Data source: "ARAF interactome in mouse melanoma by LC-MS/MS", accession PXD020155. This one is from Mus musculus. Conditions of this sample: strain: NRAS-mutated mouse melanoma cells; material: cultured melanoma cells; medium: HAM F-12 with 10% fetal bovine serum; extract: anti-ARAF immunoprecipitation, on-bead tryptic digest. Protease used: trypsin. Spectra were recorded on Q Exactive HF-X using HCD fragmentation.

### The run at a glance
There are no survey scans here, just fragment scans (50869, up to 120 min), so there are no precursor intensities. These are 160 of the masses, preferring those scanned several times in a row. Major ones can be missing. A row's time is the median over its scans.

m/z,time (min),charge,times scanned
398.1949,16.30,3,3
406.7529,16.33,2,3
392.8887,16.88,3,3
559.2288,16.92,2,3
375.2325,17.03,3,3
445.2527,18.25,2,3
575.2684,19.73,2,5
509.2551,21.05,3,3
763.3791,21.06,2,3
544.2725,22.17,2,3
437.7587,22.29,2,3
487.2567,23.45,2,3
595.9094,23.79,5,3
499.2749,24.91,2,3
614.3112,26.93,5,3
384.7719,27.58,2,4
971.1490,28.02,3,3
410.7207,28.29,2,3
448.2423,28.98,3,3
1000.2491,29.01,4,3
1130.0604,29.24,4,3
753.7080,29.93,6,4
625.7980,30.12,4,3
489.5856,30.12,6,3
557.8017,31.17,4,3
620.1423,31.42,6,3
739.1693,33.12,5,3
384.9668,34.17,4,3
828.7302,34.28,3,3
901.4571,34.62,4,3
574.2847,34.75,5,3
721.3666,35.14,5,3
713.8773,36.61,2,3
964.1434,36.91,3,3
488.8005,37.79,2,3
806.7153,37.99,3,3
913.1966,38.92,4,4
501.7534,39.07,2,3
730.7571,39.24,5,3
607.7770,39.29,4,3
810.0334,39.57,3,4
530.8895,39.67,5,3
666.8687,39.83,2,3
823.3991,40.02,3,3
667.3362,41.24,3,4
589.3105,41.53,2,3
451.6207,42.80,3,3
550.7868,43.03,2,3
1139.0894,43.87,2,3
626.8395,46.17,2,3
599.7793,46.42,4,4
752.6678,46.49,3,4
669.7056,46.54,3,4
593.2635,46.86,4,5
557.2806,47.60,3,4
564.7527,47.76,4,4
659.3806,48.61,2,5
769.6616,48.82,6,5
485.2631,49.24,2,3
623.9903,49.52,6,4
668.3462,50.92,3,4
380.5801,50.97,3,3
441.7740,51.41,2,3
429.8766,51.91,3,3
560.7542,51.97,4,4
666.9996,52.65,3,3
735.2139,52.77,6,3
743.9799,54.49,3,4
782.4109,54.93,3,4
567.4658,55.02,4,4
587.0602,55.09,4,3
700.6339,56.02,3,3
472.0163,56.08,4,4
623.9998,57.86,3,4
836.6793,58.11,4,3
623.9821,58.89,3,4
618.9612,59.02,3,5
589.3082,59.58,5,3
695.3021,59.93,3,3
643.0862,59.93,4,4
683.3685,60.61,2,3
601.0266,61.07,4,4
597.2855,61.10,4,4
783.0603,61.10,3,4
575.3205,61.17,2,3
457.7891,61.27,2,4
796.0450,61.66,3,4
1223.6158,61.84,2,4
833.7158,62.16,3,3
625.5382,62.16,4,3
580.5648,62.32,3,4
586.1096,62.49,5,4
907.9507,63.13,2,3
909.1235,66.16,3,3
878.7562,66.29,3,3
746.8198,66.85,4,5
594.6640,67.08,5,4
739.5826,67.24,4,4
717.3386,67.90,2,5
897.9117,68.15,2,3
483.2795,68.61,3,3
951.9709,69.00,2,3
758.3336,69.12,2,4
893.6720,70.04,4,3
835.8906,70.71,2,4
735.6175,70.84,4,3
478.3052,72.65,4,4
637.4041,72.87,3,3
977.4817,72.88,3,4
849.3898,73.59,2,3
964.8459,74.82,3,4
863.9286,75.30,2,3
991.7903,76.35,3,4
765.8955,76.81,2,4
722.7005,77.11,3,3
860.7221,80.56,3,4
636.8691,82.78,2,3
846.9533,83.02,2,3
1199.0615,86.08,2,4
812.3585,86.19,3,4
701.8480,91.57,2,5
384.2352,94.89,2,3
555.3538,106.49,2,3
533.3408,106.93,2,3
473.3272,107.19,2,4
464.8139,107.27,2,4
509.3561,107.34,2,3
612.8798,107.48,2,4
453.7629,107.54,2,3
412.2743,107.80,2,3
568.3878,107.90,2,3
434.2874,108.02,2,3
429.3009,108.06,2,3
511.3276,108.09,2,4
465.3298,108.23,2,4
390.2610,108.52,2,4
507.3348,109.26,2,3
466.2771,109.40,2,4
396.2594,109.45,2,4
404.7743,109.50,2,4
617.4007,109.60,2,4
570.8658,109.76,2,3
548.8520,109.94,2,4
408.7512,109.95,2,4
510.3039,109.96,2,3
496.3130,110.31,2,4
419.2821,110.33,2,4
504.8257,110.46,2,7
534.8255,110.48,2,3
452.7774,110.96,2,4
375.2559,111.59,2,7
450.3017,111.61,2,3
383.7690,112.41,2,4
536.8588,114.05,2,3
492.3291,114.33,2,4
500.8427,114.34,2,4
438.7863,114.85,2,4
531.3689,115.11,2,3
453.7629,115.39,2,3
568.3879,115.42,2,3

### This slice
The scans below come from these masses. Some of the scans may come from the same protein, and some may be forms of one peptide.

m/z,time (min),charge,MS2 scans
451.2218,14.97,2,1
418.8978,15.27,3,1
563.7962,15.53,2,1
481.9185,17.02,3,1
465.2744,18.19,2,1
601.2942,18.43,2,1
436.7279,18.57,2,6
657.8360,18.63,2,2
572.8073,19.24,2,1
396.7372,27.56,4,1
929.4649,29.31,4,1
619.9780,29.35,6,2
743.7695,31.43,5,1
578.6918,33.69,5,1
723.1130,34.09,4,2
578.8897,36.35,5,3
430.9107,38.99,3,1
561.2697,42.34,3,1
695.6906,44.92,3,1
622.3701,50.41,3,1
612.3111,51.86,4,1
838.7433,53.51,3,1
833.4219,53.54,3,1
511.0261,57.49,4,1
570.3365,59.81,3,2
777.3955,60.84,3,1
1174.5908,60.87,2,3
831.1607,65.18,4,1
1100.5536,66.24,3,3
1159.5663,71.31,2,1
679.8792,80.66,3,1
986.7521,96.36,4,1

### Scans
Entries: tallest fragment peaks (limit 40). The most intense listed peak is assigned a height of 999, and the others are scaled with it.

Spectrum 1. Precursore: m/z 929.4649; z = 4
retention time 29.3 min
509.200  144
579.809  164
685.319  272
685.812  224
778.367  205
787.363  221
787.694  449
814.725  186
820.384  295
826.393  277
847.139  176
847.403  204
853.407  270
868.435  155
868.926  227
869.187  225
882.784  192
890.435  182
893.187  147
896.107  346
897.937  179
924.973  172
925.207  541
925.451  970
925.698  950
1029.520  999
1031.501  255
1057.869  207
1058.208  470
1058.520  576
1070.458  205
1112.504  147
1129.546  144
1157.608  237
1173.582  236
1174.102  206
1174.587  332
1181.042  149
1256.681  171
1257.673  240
Hits:
1) EDGNKPGKEDGNKPGKEDGNGVHVVKPGDTVNDIAK: 60%
Protein: Immunoglobulin G-binding protein A (spa, P38507, Staphylococcus aureus), a common contaminant, if the peptide is right
Annotated peaks: 685.319 is b13++; 787.363 is b23+++; 787.694 is b23+++ M+1; 820.384 is b24+++; 826.393 is b8; 853.407 is b25+++; 868.435 is y34++++; 896.107 is b26+++; 925.207 is prec-NH3++++; 925.451 is prec-NH3++++ M+1; 925.698 is prec-NH3++++ M+2; 1029.520 is y10; 1057.869 is y31+++; 1058.208 is y31+++ M+1; 1070.458 is b10; 1157.608 is y11; 1256.681 is y12

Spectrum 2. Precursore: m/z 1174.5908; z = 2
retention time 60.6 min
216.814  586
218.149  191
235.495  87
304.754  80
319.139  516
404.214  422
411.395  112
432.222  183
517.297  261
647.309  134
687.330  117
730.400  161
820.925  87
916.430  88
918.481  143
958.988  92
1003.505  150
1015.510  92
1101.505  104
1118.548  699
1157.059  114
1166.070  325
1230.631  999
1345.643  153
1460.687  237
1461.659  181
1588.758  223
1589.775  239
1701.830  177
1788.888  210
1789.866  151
Hits:
1) NGFIQSLKDDPSQSTNVLGEAK: 99%
Protein: Immunoglobulin G-binding protein A (spa, P38507, Staphylococcus aureus), a common contaminant
Annotated peaks: 218.149 is y2; 319.139 is b3; 404.214 is y4; 432.222 is b4; 517.297 is y5; 647.309 is b6; 730.400 is y7; 916.430 is b17++; 918.481 is y9; 958.988 is y18++; 1003.505 is b9; 1015.510 is y19++; 1101.505 is b10-NH3; 1118.548 is b10; 1166.070 is prec-NH3++; 1230.631 is y12; 1345.643 is y13; 1460.687 is y14; 1588.758 is y15; 1701.830 is y16; 1788.888 is y17

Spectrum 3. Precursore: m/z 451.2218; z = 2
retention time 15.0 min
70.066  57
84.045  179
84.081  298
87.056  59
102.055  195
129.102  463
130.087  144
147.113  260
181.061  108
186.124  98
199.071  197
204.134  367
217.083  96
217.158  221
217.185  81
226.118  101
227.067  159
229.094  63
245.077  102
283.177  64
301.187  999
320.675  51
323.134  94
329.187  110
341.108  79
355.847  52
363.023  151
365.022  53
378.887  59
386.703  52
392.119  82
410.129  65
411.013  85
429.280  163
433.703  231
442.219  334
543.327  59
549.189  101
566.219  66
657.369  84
Hits:
1) EDNNKPGK: 99%
Protein: Immunoglobulin G-binding protein A (spa, P38507, Staphylococcus aureus), a common contaminant
Annotated peaks: 70.066 is immonium P; 84.045 is immonium E-H2O; 84.081 is immonium K-NH3; 87.056 is immonium N; 102.055 is a1; 129.102 is y1-H2O; 130.087 is y1-NH3; 147.113 is y1; 186.124 is y2-H2O; 204.134 is y2; 217.083 is a2; 227.067 is b2-H2O; 229.094 is int NN; 245.077 is b2; 283.177 is y3-H2O; 301.187 is y3; 320.675 is y6-NH3++; 329.187 is y6++; 341.108 is b3-H2O; 386.703 is y7++; 429.280 is y4; 442.219 is prec-H2O++; 543.327 is y5; 657.369 is y6

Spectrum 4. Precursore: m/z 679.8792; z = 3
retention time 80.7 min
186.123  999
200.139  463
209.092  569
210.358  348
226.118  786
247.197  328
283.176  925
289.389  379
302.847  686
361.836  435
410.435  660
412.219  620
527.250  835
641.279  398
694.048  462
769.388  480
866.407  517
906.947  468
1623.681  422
Hits: no confident match

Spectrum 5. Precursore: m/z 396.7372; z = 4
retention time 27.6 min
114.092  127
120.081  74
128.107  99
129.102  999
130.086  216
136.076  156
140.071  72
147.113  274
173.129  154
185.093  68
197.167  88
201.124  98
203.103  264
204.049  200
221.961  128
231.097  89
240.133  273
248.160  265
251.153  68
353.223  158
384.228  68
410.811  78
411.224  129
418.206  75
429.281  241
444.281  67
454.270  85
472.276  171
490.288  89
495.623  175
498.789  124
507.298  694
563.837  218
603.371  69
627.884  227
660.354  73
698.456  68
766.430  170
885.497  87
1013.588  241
Hits:
1) VTEKIPVRHLYTK: 99%
Protein: Heterogeneous nuclear ribonucleoprotein U (Hnrnpu, Q8VEK3)
Annotated peaks: 129.102 is y1-H2O; 130.086 is y1-NH3; 136.076 is immonium Y; 147.113 is y1; 173.129 is a2; 201.124 is b2; 203.103 is int TE-CO; 231.097 is int TE; 248.160 is y2; 411.224 is y3; 472.276 is int TEKI; 490.288 is int PVRH; 495.623 is y12+++; 498.789 is y8-NH3++; 507.298 is y8++; 563.837 is y9++; 603.371 is int PVRHL; 627.884 is y10++; 766.430 is int PVRHLY; 1013.588 is y8

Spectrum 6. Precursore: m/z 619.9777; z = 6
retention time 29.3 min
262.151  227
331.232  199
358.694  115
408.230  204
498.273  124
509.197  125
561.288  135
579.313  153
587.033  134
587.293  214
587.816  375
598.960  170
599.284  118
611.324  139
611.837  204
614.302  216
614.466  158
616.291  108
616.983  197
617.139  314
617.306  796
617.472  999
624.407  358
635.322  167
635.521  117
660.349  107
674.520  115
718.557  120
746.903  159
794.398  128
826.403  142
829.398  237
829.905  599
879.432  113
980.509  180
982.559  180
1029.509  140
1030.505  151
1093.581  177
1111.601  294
Hits:
1) EDGNKPGKEDGNKPGKEDGNGVHVVKPGDTVNDIAK: 60%
Protein: Immunoglobulin G-binding protein A (spa, P38507, Staphylococcus aureus), a common contaminant, if the peptide is right
Annotated peaks: 331.232 is y3; 498.273 is y14+++; 579.313 is y11++; 616.983 is prec-H2O^6; 617.139 is prec-NH3^6; 617.306 is prec-NH3^6 M+1; 617.472 is prec-NH3^6 M+2; 746.903 is y14++; 826.403 is b8; 1029.509 is y10; 1030.505 is y10 M+1

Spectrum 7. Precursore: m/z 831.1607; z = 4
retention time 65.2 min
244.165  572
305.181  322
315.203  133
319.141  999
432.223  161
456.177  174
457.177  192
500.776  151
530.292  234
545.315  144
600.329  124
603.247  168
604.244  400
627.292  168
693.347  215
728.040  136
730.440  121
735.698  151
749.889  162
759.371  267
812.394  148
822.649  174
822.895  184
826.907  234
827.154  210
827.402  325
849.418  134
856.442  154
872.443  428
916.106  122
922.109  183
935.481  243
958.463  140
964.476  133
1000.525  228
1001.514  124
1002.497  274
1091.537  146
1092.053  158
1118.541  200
Hits:
1) NGFIQSLKDDPSQSANVLGEAQKLNDSQAPK + a sodium ion in place of a proton (+21.982 Da) (site open): 40%
Protein: Immunoglobulin G-binding protein A (spa, P38507, Staphylococcus aureus), a common contaminant, if the peptide is right
Annotated peaks: 244.165 is y2; 315.203 is y3; 319.141 is b3; 432.223 is b4; 500.776 is y9++; 530.292 is y5; 600.329 is y11++; 693.347 is y13++; 728.040 is y21+++; 749.889 is y14++; 759.371 is y7; 826.907 is prec-NH3++++; 827.154 is prec-NH3++++ M+1; 827.402 is prec-NH3++++ M+2; 856.442 is y16++; 872.443 is y8; 935.481 is y18++; 1000.525 is y9; 1091.537 is y21++

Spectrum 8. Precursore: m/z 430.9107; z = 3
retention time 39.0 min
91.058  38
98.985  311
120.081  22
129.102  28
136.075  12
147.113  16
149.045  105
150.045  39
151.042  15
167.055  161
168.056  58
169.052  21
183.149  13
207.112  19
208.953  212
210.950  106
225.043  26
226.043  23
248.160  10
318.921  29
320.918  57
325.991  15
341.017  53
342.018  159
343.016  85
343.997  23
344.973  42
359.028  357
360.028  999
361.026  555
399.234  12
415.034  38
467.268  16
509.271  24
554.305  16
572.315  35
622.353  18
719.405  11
Hits:
1) QRISSPLFNTK: 90%
Protein: UDP-N-acetylglucosamine--peptide N-acetylglucosaminyltransferase 110 kDa subunit (Ogt, Q8CGY8)
Annotated peaks: 120.081 is immonium F; 129.102 is y1-H2O; 147.113 is y1; 248.160 is y2; 467.268 is b4-H2O; 509.271 is y4; 554.305 is b5-H2O; 572.315 is b5; 622.353 is y5; 719.405 is y6

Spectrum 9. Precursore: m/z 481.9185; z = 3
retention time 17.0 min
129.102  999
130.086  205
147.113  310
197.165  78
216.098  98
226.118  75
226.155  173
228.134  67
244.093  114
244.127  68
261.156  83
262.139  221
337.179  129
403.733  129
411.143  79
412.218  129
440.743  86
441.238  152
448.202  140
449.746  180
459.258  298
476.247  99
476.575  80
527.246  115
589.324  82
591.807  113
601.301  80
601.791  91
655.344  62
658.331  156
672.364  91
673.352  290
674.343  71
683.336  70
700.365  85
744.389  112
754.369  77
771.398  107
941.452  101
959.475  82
Hits:
1) KLNESQAPKADN(+0.98)K: 99%
Protein: Immunoglobulin G-binding protein A (spa, P38507, Staphylococcus aureus), a common contaminant
Annotated peaks: 129.102 is y1-H2O; 130.086 is y1-NH3; 147.113 is y1; 216.098 is int SQ; 226.155 is int PK; 228.134 is int LN; 244.093 is int NE; 244.127 is y2-H2O; 262.139 is y2; 337.179 is y6++; 412.218 is int PKAD; 448.202 is y4; 476.247 is prec-NH3+++; 527.246 is int PKADN(+0.98); 591.807 is b11++; 601.791 is y11++; 655.344 is y6-H2O; 658.331 is y12++; 672.364 is a6; 673.352 is y6; 683.336 is b6-NH3; 700.365 is b6; 744.389 is y7; 754.369 is b7-NH3; 771.398 is b7; 941.452 is y9-H2O; 959.475 is y9

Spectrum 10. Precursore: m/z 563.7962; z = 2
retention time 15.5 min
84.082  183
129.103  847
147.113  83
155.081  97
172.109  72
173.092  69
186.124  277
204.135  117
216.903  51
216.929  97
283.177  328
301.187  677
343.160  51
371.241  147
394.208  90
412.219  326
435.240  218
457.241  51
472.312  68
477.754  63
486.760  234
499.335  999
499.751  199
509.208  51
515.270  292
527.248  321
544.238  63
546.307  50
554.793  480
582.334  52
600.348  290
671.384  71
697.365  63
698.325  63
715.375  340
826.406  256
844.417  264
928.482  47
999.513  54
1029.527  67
Hits:
1) PGKEDGNKPGK: 99%
Protein: Immunoglobulin G-binding protein A (spa, P38507, Staphylococcus aureus), a common contaminant
Annotated peaks: 84.082 is immonium K-NH3; 129.103 is y1-H2O; 147.113 is y1; 155.081 is b2; 186.124 is y2-H2O; 204.135 is y2; 283.177 is b3; 301.187 is y3; 394.208 is b4-H2O; 412.219 is b4; 477.754 is y9-H2O++; 486.760 is y9++; 515.270 is y10++; 527.248 is b5; 554.793 is prec-H2O++; 600.348 is y6; 697.365 is y7-H2O; 715.375 is y7; 826.406 is b8; 844.417 is y8; 1029.527 is y10

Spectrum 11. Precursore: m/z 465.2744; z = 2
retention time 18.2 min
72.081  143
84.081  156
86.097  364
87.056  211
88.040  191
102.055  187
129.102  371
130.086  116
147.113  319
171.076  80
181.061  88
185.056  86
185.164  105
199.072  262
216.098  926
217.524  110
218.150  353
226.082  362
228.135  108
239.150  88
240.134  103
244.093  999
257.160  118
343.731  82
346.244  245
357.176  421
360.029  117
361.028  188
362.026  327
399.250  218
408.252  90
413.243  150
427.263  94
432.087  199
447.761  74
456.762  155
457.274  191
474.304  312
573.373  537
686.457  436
Hits:
1) NELVQKAK: 99%
Protein: 14-3-3 protein zeta/delta (Ywhaz, P63101)
Annotated peaks: 72.081 is immonium V; 84.081 is immonium K-NH3; 86.097 is immonium L/I; 87.056 is a1; 102.055 is immonium E; 129.102 is y1-H2O; 130.086 is y1-NH3; 147.113 is y1; 216.098 is a2; 218.150 is y2; 226.082 is b2-H2O; 228.135 is int VQ; 244.093 is b2; 257.160 is int QK; 343.731 is y6++; 346.244 is y3; 357.176 is b3; 399.250 is y7-H2O++; 408.252 is y7++; 427.263 is int VQKA; 456.762 is prec-NH3++; 457.274 is y4-NH3; 474.304 is y4; 573.373 is y5; 686.457 is y6

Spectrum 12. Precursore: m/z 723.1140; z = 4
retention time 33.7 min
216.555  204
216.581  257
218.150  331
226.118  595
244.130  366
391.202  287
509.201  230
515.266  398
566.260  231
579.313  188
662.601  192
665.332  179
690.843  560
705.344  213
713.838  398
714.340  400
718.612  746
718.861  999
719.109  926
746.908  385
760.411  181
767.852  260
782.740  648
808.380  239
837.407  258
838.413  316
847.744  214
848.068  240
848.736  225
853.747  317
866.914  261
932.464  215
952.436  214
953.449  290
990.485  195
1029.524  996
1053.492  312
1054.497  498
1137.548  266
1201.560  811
Hits:
1) EDGNKPGKEDGNGVHVVKPGDTVNDIAK: 90%
Protein: Immunoglobulin G-binding protein A (spa, P38507, Staphylococcus aureus), a common contaminant
Annotated peaks: 218.150 is y2; 515.266 is y10++; 579.313 is y11++; 718.612 is prec-H2O++++; 718.861 is prec-NH3++++; 719.109 is prec-NH3++++ M+1; 746.908 is y14++; 760.411 is y7; 767.852 is b15++; 782.740 is y23+++; 808.380 is b8-H2O; 853.747 is b25+++; 866.914 is b17++; 932.464 is y9; 1029.524 is y10

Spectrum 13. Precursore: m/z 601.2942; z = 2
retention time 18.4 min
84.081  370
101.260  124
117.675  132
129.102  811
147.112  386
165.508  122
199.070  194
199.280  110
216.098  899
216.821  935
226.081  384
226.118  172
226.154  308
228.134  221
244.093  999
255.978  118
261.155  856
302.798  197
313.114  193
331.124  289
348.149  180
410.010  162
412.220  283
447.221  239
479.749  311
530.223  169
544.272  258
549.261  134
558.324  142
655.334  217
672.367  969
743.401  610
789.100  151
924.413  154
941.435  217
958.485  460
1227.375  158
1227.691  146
Hits:
1) NESQAPKADNK: 99%
Protein: Immunoglobulin G-binding protein A (spa, P38507, Staphylococcus aureus), a common contaminant
Annotated peaks: 84.081 is immonium K-NH3; 129.102 is y1-H2O; 147.112 is y1; 216.098 is a2; 226.081 is b2-H2O; 226.154 is int PK; 244.093 is b2; 261.155 is y2; 313.114 is b3-H2O; 331.124 is b3; 412.220 is int PKAD; 447.221 is y4; 479.749 is y9++; 530.223 is b5; 544.272 is y10++; 655.334 is y6-NH3; 672.367 is y6; 743.401 is y7; 924.413 is b9-NH3; 941.435 is b9; 958.485 is y9

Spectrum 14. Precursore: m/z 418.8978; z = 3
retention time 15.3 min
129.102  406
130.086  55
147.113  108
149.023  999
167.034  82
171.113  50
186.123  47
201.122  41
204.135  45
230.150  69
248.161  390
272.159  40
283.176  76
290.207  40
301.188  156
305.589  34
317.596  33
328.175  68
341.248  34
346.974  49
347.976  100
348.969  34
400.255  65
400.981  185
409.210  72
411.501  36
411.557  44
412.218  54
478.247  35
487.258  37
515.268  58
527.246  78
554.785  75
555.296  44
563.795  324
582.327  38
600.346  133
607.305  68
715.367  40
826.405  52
Compared with scan 10, the neutral mass is about 128.09 Da heavier. Shared peaks include that scan's y1, y2, y3, y6, y7 and y10++. Moved by the same mass: scan 10's b2 to 283.176 (b3 here).
Hits:
1) KPGKEDGNKPGK: 99%
Protein: Immunoglobulin G-binding protein A (spa, P38507, Staphylococcus aureus), a common contaminant
Annotated peaks: 129.102 is y1-H2O; 130.086 is y1-NH3; 147.113 is y1; 186.123 is y2-H2O; 204.135 is y2; 283.176 is b3; 301.188 is y3; 328.175 is b6++; 412.218 is int PGKE; 478.247 is y9-NH3++; 515.268 is y10++; 527.246 is int PGKED; 554.785 is b11++; 563.795 is y11++; 600.346 is y6; 715.367 is y7; 826.405 is b8

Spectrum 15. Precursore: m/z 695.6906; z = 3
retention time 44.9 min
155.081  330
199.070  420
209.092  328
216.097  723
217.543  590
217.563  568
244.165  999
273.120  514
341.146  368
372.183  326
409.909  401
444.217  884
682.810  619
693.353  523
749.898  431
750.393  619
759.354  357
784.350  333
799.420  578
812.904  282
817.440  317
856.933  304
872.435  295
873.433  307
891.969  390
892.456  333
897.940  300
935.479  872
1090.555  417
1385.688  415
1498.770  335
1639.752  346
Hits:
1) SQSANVLGEAQKLNDSQAPK: 90%
Protein: Immunoglobulin G-binding protein A (spa, P38507, Staphylococcus aureus), a common contaminant
Annotated peaks: 199.070 is b2-NH3; 216.097 is b2; 244.165 is y2; 372.183 is int SANV; 693.353 is y13++; 749.898 is y14++; 750.393 is y14++ M+1; 759.354 is y7; 799.420 is y15++; 812.904 is b16-H2O++; 872.435 is y8; 873.433 is y8 M+1; 891.969 is y17++; 935.479 is y18++; 1385.688 is y13; 1498.770 is y14

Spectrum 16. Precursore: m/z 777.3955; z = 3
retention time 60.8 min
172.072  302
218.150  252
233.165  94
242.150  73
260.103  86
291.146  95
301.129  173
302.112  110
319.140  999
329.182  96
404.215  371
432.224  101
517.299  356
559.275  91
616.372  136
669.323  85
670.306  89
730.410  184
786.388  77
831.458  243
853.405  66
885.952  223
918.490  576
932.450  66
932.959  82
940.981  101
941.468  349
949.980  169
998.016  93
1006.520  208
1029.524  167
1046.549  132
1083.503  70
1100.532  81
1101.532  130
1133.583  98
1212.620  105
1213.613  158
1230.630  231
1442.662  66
Hits: no reliable match

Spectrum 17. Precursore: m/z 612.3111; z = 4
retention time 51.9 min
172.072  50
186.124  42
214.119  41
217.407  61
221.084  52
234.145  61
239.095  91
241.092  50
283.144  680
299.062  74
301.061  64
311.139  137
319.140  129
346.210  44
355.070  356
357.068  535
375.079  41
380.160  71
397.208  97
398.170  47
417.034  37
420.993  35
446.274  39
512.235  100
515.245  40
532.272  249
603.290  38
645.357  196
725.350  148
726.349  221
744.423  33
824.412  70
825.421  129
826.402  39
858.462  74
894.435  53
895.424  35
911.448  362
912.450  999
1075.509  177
Hits:
1) NGFIQSLKDDPSQSANVLGEAQK: 90%
Protein: Immunoglobulin G-binding protein A (spa, P38507, Staphylococcus aureus), a common contaminant
Annotated peaks: 172.072 is b2; 319.140 is b3; 346.210 is y3; 515.245 is y5-NH3; 532.272 is y5; 645.357 is y6; 744.423 is y7; 858.462 is y8
Likely also present: FYSVNVDYSK (2+, m/z 611.29): 234.145 is y2; 311.139 is b2; 397.208 is y3; 398.170 is b3; 512.235 is y4; 725.350 is y6; 824.412 is y7; 911.448 is y8

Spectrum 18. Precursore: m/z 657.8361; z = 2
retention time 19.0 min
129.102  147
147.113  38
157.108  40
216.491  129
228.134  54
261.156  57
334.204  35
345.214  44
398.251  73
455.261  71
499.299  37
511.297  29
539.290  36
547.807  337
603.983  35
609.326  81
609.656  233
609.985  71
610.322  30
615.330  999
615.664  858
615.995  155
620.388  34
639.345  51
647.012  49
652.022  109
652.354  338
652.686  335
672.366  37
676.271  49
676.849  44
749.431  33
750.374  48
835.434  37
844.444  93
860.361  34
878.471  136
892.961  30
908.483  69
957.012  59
Against scan 13, this peptide measures about 113.08 Da heavier. Recurring here: that scan's y1, y2 and y6.
Hits:
1) LNESQAPKADNK: 90%
Protein: Immunoglobulin G-binding protein A (spa, P38507, Staphylococcus aureus), a common contaminant
Annotated peaks: 129.102 is y1-H2O; 147.113 is y1; 228.134 is b2; 261.156 is y2; 672.366 is y6

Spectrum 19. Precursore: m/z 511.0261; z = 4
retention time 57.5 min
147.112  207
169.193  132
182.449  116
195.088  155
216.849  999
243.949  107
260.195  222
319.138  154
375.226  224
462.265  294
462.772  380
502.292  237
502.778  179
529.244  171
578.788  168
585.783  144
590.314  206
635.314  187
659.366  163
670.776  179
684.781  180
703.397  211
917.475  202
Hits:
1) SNGHIYDNRIVLNGIDLK: 90%
Protein: UDP-N-acetylglucosamine--peptide N-acetylglucosaminyltransferase 110 kDa subunit (Ogt, Q8CGY8)
Annotated peaks: 147.112 is y1; 260.195 is y2; 375.226 is y3; 529.244 is b9++; 585.783 is b10++; 635.314 is b11++; 659.366 is y6

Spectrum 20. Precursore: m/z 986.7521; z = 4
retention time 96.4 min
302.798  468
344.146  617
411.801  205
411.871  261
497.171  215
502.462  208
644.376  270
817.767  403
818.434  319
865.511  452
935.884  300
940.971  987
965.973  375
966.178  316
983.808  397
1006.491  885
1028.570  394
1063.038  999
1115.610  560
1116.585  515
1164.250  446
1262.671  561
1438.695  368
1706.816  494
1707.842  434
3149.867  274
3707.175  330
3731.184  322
Hits:
1) DIDIHEVRIGWSLTTSGMLLGEEEFSYGYSLKGIK: 90%
Protein: Heterogeneous nuclear ribonucleoprotein U (Hnrnpu, Q8VEK3)
Annotated peaks: 344.146 is b3; 818.434 is b14++; 865.511 is y8; 940.971 is b17++; 1006.491 is b18++; 1028.570 is y9; 1063.038 is b19++; 1115.610 is y10; 1262.671 is y11; 1706.816 is y15

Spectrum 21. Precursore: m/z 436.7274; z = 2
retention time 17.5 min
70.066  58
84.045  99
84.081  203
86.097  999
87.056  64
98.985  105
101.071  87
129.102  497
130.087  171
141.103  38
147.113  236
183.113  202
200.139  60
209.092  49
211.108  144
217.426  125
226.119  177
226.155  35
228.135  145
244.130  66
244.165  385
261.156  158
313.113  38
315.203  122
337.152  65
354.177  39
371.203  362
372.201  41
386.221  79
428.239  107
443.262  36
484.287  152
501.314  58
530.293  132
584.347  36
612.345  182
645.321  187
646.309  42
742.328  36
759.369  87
Hits:
1) LNDSQAPK: 99%
Protein: Immunoglobulin G-binding protein A (spa, P38507, Staphylococcus aureus), a common contaminant
Annotated peaks: 70.066 is immonium P; 84.045 is immonium Q-NH3; 84.081 is immonium K-NH3; 86.097 is immonium L/I; 87.056 is immonium N; 101.071 is immonium Q; 129.102 is y1-H2O; 130.087 is y1-NH3; 147.113 is y1; 200.139 is a2; 211.108 is b2-NH3; 226.155 is y2-H2O; 228.135 is b2; 244.165 is y2; 315.203 is y3; 443.262 is y4; 530.293 is y5; 645.321 is y6; 759.369 is y7

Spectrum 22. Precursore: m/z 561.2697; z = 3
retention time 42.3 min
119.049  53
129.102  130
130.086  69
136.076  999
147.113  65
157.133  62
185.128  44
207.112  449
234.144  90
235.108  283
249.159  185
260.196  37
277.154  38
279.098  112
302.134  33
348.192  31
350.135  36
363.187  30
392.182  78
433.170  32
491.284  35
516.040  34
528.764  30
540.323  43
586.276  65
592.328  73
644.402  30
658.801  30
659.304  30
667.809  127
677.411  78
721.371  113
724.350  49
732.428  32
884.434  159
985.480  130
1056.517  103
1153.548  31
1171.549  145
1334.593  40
Hits:
1) YALYDATYETKESK: 99%
Protein: Cofilin-1 (Cfl1, P18760) (or a close relative)
Annotated peaks: 129.102 is y1-H2O; 130.086 is y1-NH3; 136.076 is immonium Y; 147.113 is y1; 157.133 is int AL-CO; 185.128 is int AL; 207.112 is a2; 234.144 is y2; 235.108 is b2; 249.159 is int LY-CO; 277.154 is int LY; 279.098 is int YD; 348.192 is b3; 350.135 is int YDA; 363.187 is y3; 392.182 is int LYD; 491.284 is y4; 528.764 is y9++; 586.276 is y10++; 592.328 is y5; 658.801 is y11-H2O++; 659.304 is y11-H2O++ M+1; 667.809 is y11++; 721.371 is y6; 724.350 is y12++; 884.434 is y7; 985.480 is y8; 1056.517 is y9; 1171.549 is y10

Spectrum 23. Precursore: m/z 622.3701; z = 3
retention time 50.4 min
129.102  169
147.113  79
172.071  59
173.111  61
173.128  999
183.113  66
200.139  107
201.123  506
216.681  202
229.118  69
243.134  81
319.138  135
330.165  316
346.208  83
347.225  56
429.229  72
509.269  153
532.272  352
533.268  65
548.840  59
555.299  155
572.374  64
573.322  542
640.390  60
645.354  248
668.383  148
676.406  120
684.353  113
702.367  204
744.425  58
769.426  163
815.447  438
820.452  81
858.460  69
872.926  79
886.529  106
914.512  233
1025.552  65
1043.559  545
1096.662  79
Hits:
1) RGLNGGITPLNSISPLKK: 90%
Protein: Cytoplasmic polyadenylation element-binding protein 4 (Cpeb4, Q7TN98)
Annotated peaks: 129.102 is y1-H2O; 147.113 is y1; 548.840 is y10++; 555.299 is b6; 572.374 is y5; 640.390 is a7; 668.383 is b7; 769.426 is b8; 886.529 is y8; 1096.662 is y10
Likely also present: TVEVLEPEVTK (2+, m/z 622.34): 201.123 is b2; 330.165 is b3; 573.322 is y5; 702.367 is y6; 815.447 is y7; 914.512 is y8; 1043.559 is y9

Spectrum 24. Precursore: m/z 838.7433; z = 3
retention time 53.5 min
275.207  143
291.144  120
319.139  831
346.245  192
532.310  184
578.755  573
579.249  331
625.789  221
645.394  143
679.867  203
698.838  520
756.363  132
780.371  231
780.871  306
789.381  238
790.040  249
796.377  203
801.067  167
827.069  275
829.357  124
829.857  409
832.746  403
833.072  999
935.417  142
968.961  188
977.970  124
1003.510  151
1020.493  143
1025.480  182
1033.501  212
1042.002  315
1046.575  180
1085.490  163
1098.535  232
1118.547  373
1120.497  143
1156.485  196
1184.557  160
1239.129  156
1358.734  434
Compared with scan 2, the neutral mass is about 166.04 Da heavier. Shared peaks include scan 2's b3 and b9. Shifted by that mass, divided by the ion's charge: that scan's y18++ to 1042.002 (y19++ here), y19++ to 1098.535 (y20++ here).
Hits:
1) NGFIQSLKDDPSQSTNVLGEAKK plus a calcium ion in place of two protons (+37.947 Da), site not determined: 90%
Protein: Immunoglobulin G-binding protein A (spa, P38507, Staphylococcus aureus), a common contaminant
Annotated peaks: 275.207 is y2; 291.144 is a3; 319.139 is b3; 346.245 is y3; 532.310 is y5; 578.755 is b10++; 645.394 is y6; 679.867 is y13++; 756.363 is y14++; 832.746 is prec-H2O+++; 833.072 is prec-NH3+++; 935.417 is b17++; 968.961 is y18-H2O++; 977.970 is y18++; 1003.510 is b9; 1033.501 is y19-NH3++; 1042.002 is y19++; 1046.575 is y10; 1098.535 is y20++; 1120.497 is b21++; 1156.485 is b10; 1184.557 is b22++; 1358.734 is y13

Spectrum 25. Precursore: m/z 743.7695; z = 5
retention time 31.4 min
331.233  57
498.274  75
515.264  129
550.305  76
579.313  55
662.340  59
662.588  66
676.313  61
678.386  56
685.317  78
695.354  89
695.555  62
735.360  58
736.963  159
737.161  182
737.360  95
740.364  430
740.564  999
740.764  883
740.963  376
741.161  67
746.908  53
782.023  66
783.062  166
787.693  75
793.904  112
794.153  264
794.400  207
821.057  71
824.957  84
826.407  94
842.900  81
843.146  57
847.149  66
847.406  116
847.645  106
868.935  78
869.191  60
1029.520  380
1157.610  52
Relative to scan 12, this peptide measures about 825.38 Da heavier. The peaks in common include that scan's y10, y10++, y11++ and y14++.
Hits:
1) EDGNKPGKEDGNKPGKEDGNGVHVVKPGDTVNDIAK: 60%
Protein: Immunoglobulin G-binding protein A (spa, P38507, Staphylococcus aureus), a common contaminant, if the peptide is right
Annotated peaks: 331.233 is y3; 498.274 is y14+++; 515.264 is y10++; 550.305 is y16+++; 579.313 is y11++; 676.313 is b13-H2O++; 678.386 is y13++; 685.317 is b13++; 740.364 is prec-NH3^5; 740.564 is prec-NH3^5 M+1; 740.764 is prec-NH3^5 M+2; 740.963 is prec-NH3^5 M+3; 746.908 is y14++; 824.957 is y16++; 826.407 is b8; 1029.520 is y10; 1157.610 is y11

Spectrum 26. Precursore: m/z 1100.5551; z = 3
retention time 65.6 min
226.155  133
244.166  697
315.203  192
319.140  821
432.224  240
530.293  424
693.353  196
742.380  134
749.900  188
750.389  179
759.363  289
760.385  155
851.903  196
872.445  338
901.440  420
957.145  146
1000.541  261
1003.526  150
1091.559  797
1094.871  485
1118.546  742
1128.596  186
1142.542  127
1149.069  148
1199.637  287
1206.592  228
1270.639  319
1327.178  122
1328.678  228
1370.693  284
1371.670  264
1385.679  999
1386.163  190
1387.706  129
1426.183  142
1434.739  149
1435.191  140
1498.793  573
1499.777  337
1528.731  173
Compared with scan 17, the neutral mass is about 853.43 Da heavier. Shared peaks include that scan's b3. Shifted by that mass: scan 17's y3 to 1199.637 (y11 here), y6 to 1498.793 (y14 here).
Hits:
1) NGFIQSLKDDPSQSANVLGEAQKLNDSQAPK: 99%
Protein: Immunoglobulin G-binding protein A (spa, P38507, Staphylococcus aureus), a common contaminant
Annotated peaks: 226.155 is y2-H2O; 244.166 is y2; 315.203 is y3; 319.140 is b3; 432.224 is b4; 530.293 is y5; 693.353 is y13++; 742.380 is b7-H2O; 749.900 is y14++; 759.363 is y7; 851.903 is b16++; 872.445 is y8; 901.440 is b17++; 1000.541 is y9; 1003.526 is b9; 1091.559 is y21++; 1094.871 is prec-NH3+++; 1118.546 is b10; 1128.596 is y10; 1149.069 is y22++; 1199.637 is y11; 1206.592 is y23++; 1270.639 is y24++; 1327.178 is y25++; 1328.678 is y12; 1370.693 is y26++; 1498.793 is y14

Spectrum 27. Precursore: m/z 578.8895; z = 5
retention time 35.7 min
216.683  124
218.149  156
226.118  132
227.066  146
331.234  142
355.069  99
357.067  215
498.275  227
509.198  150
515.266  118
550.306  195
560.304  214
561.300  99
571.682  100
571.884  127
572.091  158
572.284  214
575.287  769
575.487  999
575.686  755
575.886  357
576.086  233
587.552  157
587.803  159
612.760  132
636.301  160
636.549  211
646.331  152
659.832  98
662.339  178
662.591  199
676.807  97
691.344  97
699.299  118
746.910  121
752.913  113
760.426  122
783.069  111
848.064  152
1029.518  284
Hits:
1) EDGNKPGKEDGN(+0.98)GVHVVKPGDTVNDIAK: 40%
2) EDGN(+0.98)KPGKEDGNGVHVVKPGDTVNDIAK: 40%
The fragments leave the site open.
Protein: Immunoglobulin G-binding protein A (spa, P38507, Staphylococcus aureus), a common contaminant
Annotated peaks for the leading candidate: 218.149 is y2; 227.066 is b2-H2O; 331.234 is y3; 498.275 is y14+++; 515.266 is y10++; 550.306 is y16+++; 560.304 is y5; 575.287 is prec-H2O^5; 575.487 is prec-NH3^5; 575.686 is prec-NH3^5 M+1; 575.886 is prec-NH3^5 M+2; 576.086 is prec-NH3^5 M+3; 612.760 is b12-H2O++; 746.910 is y14++; 760.426 is y7; 783.069 is y23+++; 1029.518 is y10

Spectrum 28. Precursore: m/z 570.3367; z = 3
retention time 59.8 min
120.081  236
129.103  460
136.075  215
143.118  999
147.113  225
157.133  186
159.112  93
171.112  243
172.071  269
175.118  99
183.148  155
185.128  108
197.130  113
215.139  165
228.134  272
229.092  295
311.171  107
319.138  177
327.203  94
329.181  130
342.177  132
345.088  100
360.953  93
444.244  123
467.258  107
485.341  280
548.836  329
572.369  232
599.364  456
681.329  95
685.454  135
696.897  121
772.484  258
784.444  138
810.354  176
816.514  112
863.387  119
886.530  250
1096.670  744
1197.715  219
Against scan 23, this peptide measures about 156.10 Da lighter. The peaks in common include scan 23's y1, y5, y8, y10 and y10++.
Hits:
1) GLNGGITPLNSISPLKK: 99%
Protein: Cytoplasmic polyadenylation element-binding protein 4 (Cpeb4, Q7TN98)
Annotated peaks: 129.103 is y1-H2O; 143.118 is a2; 147.113 is y1; 171.112 is b2; 172.071 is int NG; 215.139 is int IT; 228.134 is int LN; 229.092 is int NGG; 329.181 is int GGIT; 342.177 is b4; 485.341 is y4; 548.836 is y10++; 572.369 is y5; 599.364 is y11++; 685.454 is y6; 772.484 is y7; 886.530 is y8; 1096.670 is y10; 1197.715 is y11

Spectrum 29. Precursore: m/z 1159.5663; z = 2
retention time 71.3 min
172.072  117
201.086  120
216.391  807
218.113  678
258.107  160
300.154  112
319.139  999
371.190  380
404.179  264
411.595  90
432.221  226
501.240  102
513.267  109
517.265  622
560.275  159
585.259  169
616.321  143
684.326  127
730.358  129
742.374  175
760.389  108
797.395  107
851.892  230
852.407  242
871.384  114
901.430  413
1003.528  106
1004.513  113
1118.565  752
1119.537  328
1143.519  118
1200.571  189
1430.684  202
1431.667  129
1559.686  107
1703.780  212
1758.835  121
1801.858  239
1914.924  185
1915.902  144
Relative to scan 17, this peptide measures about 128.10 Da lighter. The peaks in common include that scan's b2 and b3. Moved by the same mass: scan 17's y3 to 218.113 (y2 here), y5 to 404.179 (y4 here), y6 to 517.265 (y5 here), y7 to 616.321 (y6 here), y8 to 730.358 (y7 here).
Hits:
1) NGFIQSLKDDPSQSANVLGEAQ: 99%
Protein: Immunoglobulin G-binding protein A (spa, P38507, Staphylococcus aureus), a common contaminant
Annotated peaks: 172.072 is b2; 201.086 is y2-NH3; 218.113 is y2; 258.107 is int GEA; 300.154 is int LGE; 319.139 is b3; 371.190 is int LGEA; 404.179 is y4; 432.221 is b4; 517.265 is y5; 560.275 is b5; 585.259 is int PSQSAN; 616.321 is y6; 730.358 is y7; 742.374 is b7-H2O; 760.389 is b7; 851.892 is b16++; 901.430 is b17++; 1003.528 is b9; 1118.565 is b10; 1200.571 is y12; 1430.684 is b13; 1758.835 is y17; 1801.858 is b17; 1914.924 is b18

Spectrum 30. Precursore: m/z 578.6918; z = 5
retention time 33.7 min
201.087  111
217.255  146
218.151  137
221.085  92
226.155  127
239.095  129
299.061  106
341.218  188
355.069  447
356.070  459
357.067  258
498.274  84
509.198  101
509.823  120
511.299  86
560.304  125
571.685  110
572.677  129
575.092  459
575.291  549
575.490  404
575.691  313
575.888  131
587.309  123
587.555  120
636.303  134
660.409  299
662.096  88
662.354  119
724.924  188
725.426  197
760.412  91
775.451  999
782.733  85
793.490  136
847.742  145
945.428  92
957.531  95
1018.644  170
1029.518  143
The same neutral mass as scan 12, in a different charge state and at about the same time. Shared peaks include that scan's y2, y7, y10 and y23+++.
Hits:
1) EDGNKPGKEDGNGVHVVKPGDTVNDIAK: 60%
Protein: Immunoglobulin G-binding protein A (spa, P38507, Staphylococcus aureus), a common contaminant, if the peptide is right
Annotated peaks: 218.151 is y2; 498.274 is y14+++; 560.304 is y5; 575.092 is prec-H2O^5; 575.291 is prec-NH3^5; 575.490 is prec-NH3^5 M+1; 575.691 is prec-NH3^5 M+2; 575.888 is prec-NH3^5 M+3; 760.412 is y7; 782.733 is y23+++; 1029.518 is y10

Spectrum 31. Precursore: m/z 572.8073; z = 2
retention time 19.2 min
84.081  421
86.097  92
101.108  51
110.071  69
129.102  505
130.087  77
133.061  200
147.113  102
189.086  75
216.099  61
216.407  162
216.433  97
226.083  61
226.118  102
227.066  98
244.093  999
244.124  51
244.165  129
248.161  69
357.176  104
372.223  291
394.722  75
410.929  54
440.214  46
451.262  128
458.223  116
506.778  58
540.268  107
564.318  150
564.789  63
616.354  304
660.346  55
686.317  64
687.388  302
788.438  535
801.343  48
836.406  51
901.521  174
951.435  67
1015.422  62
Hits:
1) DQITAGNAARK: 99%
Protein: Bifunctional phosphoribosylaminoimidazole carboxylase/phosphoribosylaminoimidazole succinocarboxamide synthetase (Paics, Q9DCL9)
Annotated peaks: 84.081 is immonium K-NH3; 86.097 is immonium L/I; 101.108 is immonium K; 129.102 is y1-H2O; 130.087 is y1-NH3; 147.113 is y1; 216.099 is a2; 226.083 is b2-H2O; 227.066 is b2-NH3; 244.093 is b2; 357.176 is b3; 394.722 is y8++; 440.214 is b4-H2O; 451.262 is y9++; 458.223 is b4; 506.778 is y10-NH3++; 616.354 is y6; 687.388 is y7; 788.438 is y8; 901.521 is y9

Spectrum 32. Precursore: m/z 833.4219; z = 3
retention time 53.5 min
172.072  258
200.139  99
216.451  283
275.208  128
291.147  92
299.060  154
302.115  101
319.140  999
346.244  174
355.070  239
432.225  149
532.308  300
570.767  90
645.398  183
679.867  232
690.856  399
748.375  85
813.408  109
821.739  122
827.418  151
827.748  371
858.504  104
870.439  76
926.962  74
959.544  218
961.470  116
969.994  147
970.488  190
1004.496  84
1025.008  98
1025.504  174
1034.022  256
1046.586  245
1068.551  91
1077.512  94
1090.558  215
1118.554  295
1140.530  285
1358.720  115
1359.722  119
Against scan 24, the neutral mass is about 15.96 Da lighter. The peaks in common include scan 24's b3, y2, y3, y5, y6, y10, y13 and y13++. Shifted by that mass, divided by the ion's charge: that scan's b10 to 1140.530, b10++ to 570.767, y14++ to 748.375, y18++ to 969.994, y19++ to 1034.022.
Hits:
1) NGFIQSLKDDPSQSTNVLGEAKK and a sodium ion in place of a proton (+21.982 Da), position not fixed by the fragments: 90%
Protein: Immunoglobulin G-binding protein A (spa, P38507, Staphylococcus aureus), a common contaminant
Annotated peaks: 172.072 is b2; 200.139 is int AK; 275.208 is y2; 291.147 is a3; 302.115 is b3-NH3; 319.140 is b3; 346.244 is y3; 432.225 is b4; 532.308 is y5; 570.767 is b10++; 645.398 is y6; 679.867 is y13++; 748.375 is y14++; 827.418 is prec-H2O+++; 827.748 is prec-NH3+++; 858.504 is y8; 959.544 is y9; 961.470 is y18-NH3++; 969.994 is y18++; 970.488 is y18++ M+1; 1025.008 is y19-H2O++; 1025.504 is y19-NH3++; 1034.022 is y19++; 1046.586 is y10; 1090.558 is y20++; 1140.530 is b10; 1358.720 is y13; 1359.722 is y13 M+1

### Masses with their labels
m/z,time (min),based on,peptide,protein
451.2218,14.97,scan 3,EDNNKPGK,"spa of Staphylococcus aureus, a contaminant"
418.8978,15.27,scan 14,KPGKEDGNKPGK,"spa of Staphylococcus aureus, a contaminant"
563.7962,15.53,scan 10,PGKEDGNKPGK,"spa of Staphylococcus aureus, a contaminant"
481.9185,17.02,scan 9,KLNESQAPKADN(+0.98)K,"spa of Staphylococcus aureus, a contaminant"
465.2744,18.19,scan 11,NELVQKAK,Ywhaz
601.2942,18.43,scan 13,NESQAPKADNK,"spa of Staphylococcus aureus, a contaminant"
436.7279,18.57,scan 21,LNDSQAPK,"spa of Staphylococcus aureus, a contaminant"
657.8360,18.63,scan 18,LNESQAPKADNK,"spa of Staphylococcus aureus, a contaminant"
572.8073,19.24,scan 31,DQITAGNAARK,Paics
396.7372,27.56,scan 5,VTEKIPVRHLYTK,Hnrnpu
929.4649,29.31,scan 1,EDGNKPGKEDGNKPGKEDGNGVHVVKPGDTVNDIAK (uncertain),"spa of Staphylococcus aureus, a contaminant, if the peptide is right"
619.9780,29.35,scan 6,EDGNKPGKEDGNKPGKEDGNGVHVVKPGDTVNDIAK (uncertain),"spa of Staphylococcus aureus, a contaminant, if the peptide is right"
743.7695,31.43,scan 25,EDGNKPGKEDGNKPGKEDGNGVHVVKPGDTVNDIAK (uncertain),"spa of Staphylococcus aureus, a contaminant, if the peptide is right"
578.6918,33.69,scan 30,EDGNKPGKEDGNGVHVVKPGDTVNDIAK (uncertain),"spa of Staphylococcus aureus, a contaminant, if the peptide is right"
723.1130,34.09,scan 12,EDGNKPGKEDGNGVHVVKPGDTVNDIAK,"spa of Staphylococcus aureus, a contaminant"
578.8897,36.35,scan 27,EDGNKPGKEDGN(+0.98)GVHVVKPGDTVNDIAK (site uncertain),"spa of Staphylococcus aureus, a contaminant"
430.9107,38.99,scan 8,QRISSPLFNTK,Ogt
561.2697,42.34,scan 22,YALYDATYETKESK,Cfl1 (or a close relative)
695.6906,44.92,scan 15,SQSANVLGEAQKLNDSQAPK,"spa of Staphylococcus aureus, a contaminant"
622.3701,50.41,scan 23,RGLNGGITPLNSISPLKK,Cpeb4
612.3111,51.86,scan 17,NGFIQSLKDDPSQSANVLGEAQK,"spa of Staphylococcus aureus, a contaminant"
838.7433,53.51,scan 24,"NGFIQSLKDDPSQSTNVLGEAKK, carrying a calcium ion in place of two protons (+37.947 Da) at an undetermined site","spa of Staphylococcus aureus, a contaminant"
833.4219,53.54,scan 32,"NGFIQSLKDDPSQSTNVLGEAKK plus a sodium ion in place of a proton (+21.982 Da), site not determined","spa of Staphylococcus aureus, a contaminant"
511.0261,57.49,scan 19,SNGHIYDNRIVLNGIDLK,Ogt
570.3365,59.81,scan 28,GLNGGITPLNSISPLKK,Cpeb4
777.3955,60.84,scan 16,no label,-
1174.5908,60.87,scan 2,NGFIQSLKDDPSQSTNVLGEAK,"spa of Staphylococcus aureus, a contaminant"
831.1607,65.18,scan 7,NGFIQSLKDDPSQSANVLGEAQKLNDSQAPK with a sodium ion in place of a proton (+21.982 Da); the site is not settled (only a guess),"spa of Staphylococcus aureus, a contaminant, if the peptide is right"
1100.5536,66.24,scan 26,NGFIQSLKDDPSQSANVLGEAQKLNDSQAPK,"spa of Staphylococcus aureus, a contaminant"
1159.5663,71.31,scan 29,NGFIQSLKDDPSQSANVLGEAQ,"spa of Staphylococcus aureus, a contaminant"
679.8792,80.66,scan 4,no label,-
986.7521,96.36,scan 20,DIDIHEVRIGWSLTTSGMLLGEEEFSYGYSLKGIK,Hnrnpu

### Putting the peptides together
- Scans 2, 3, 9, 10, 12, 13, 14, 15, 17, 18, 21, 24, 26, 27, 29 and 32: 14 peptides of Immunoglobulin G-binding protein A (spa, P38507, Staphylococcus aureus), a common contaminant. These scans cover residues 62-92, 123-145, 203-215, 329-344 and 401-428 of its 508 residues. Scans 1, 6, 7, 25 and 30 may belong here too.
- Scans 5 and 20: 2 peptides of Heterogeneous nuclear ribonucleoprotein U (Hnrnpu, Q8VEK3). These scans cover residues 316-363 of its 800 residues.
- Scans 8 and 19: 2 peptides of UDP-N-acetylglucosamine--peptide N-acetylglucosaminyltransferase 110 kDa subunit (Ogt, Q8CGY8). These scans cover residues 725-742 and 1000-1010 of its 1046 residues.
- Scans 23 and 28: 2 peptides of Cytoplasmic polyadenylation element-binding protein 4 (Cpeb4, Q7TN98). These scans cover residues 319-336 of its 729 residues.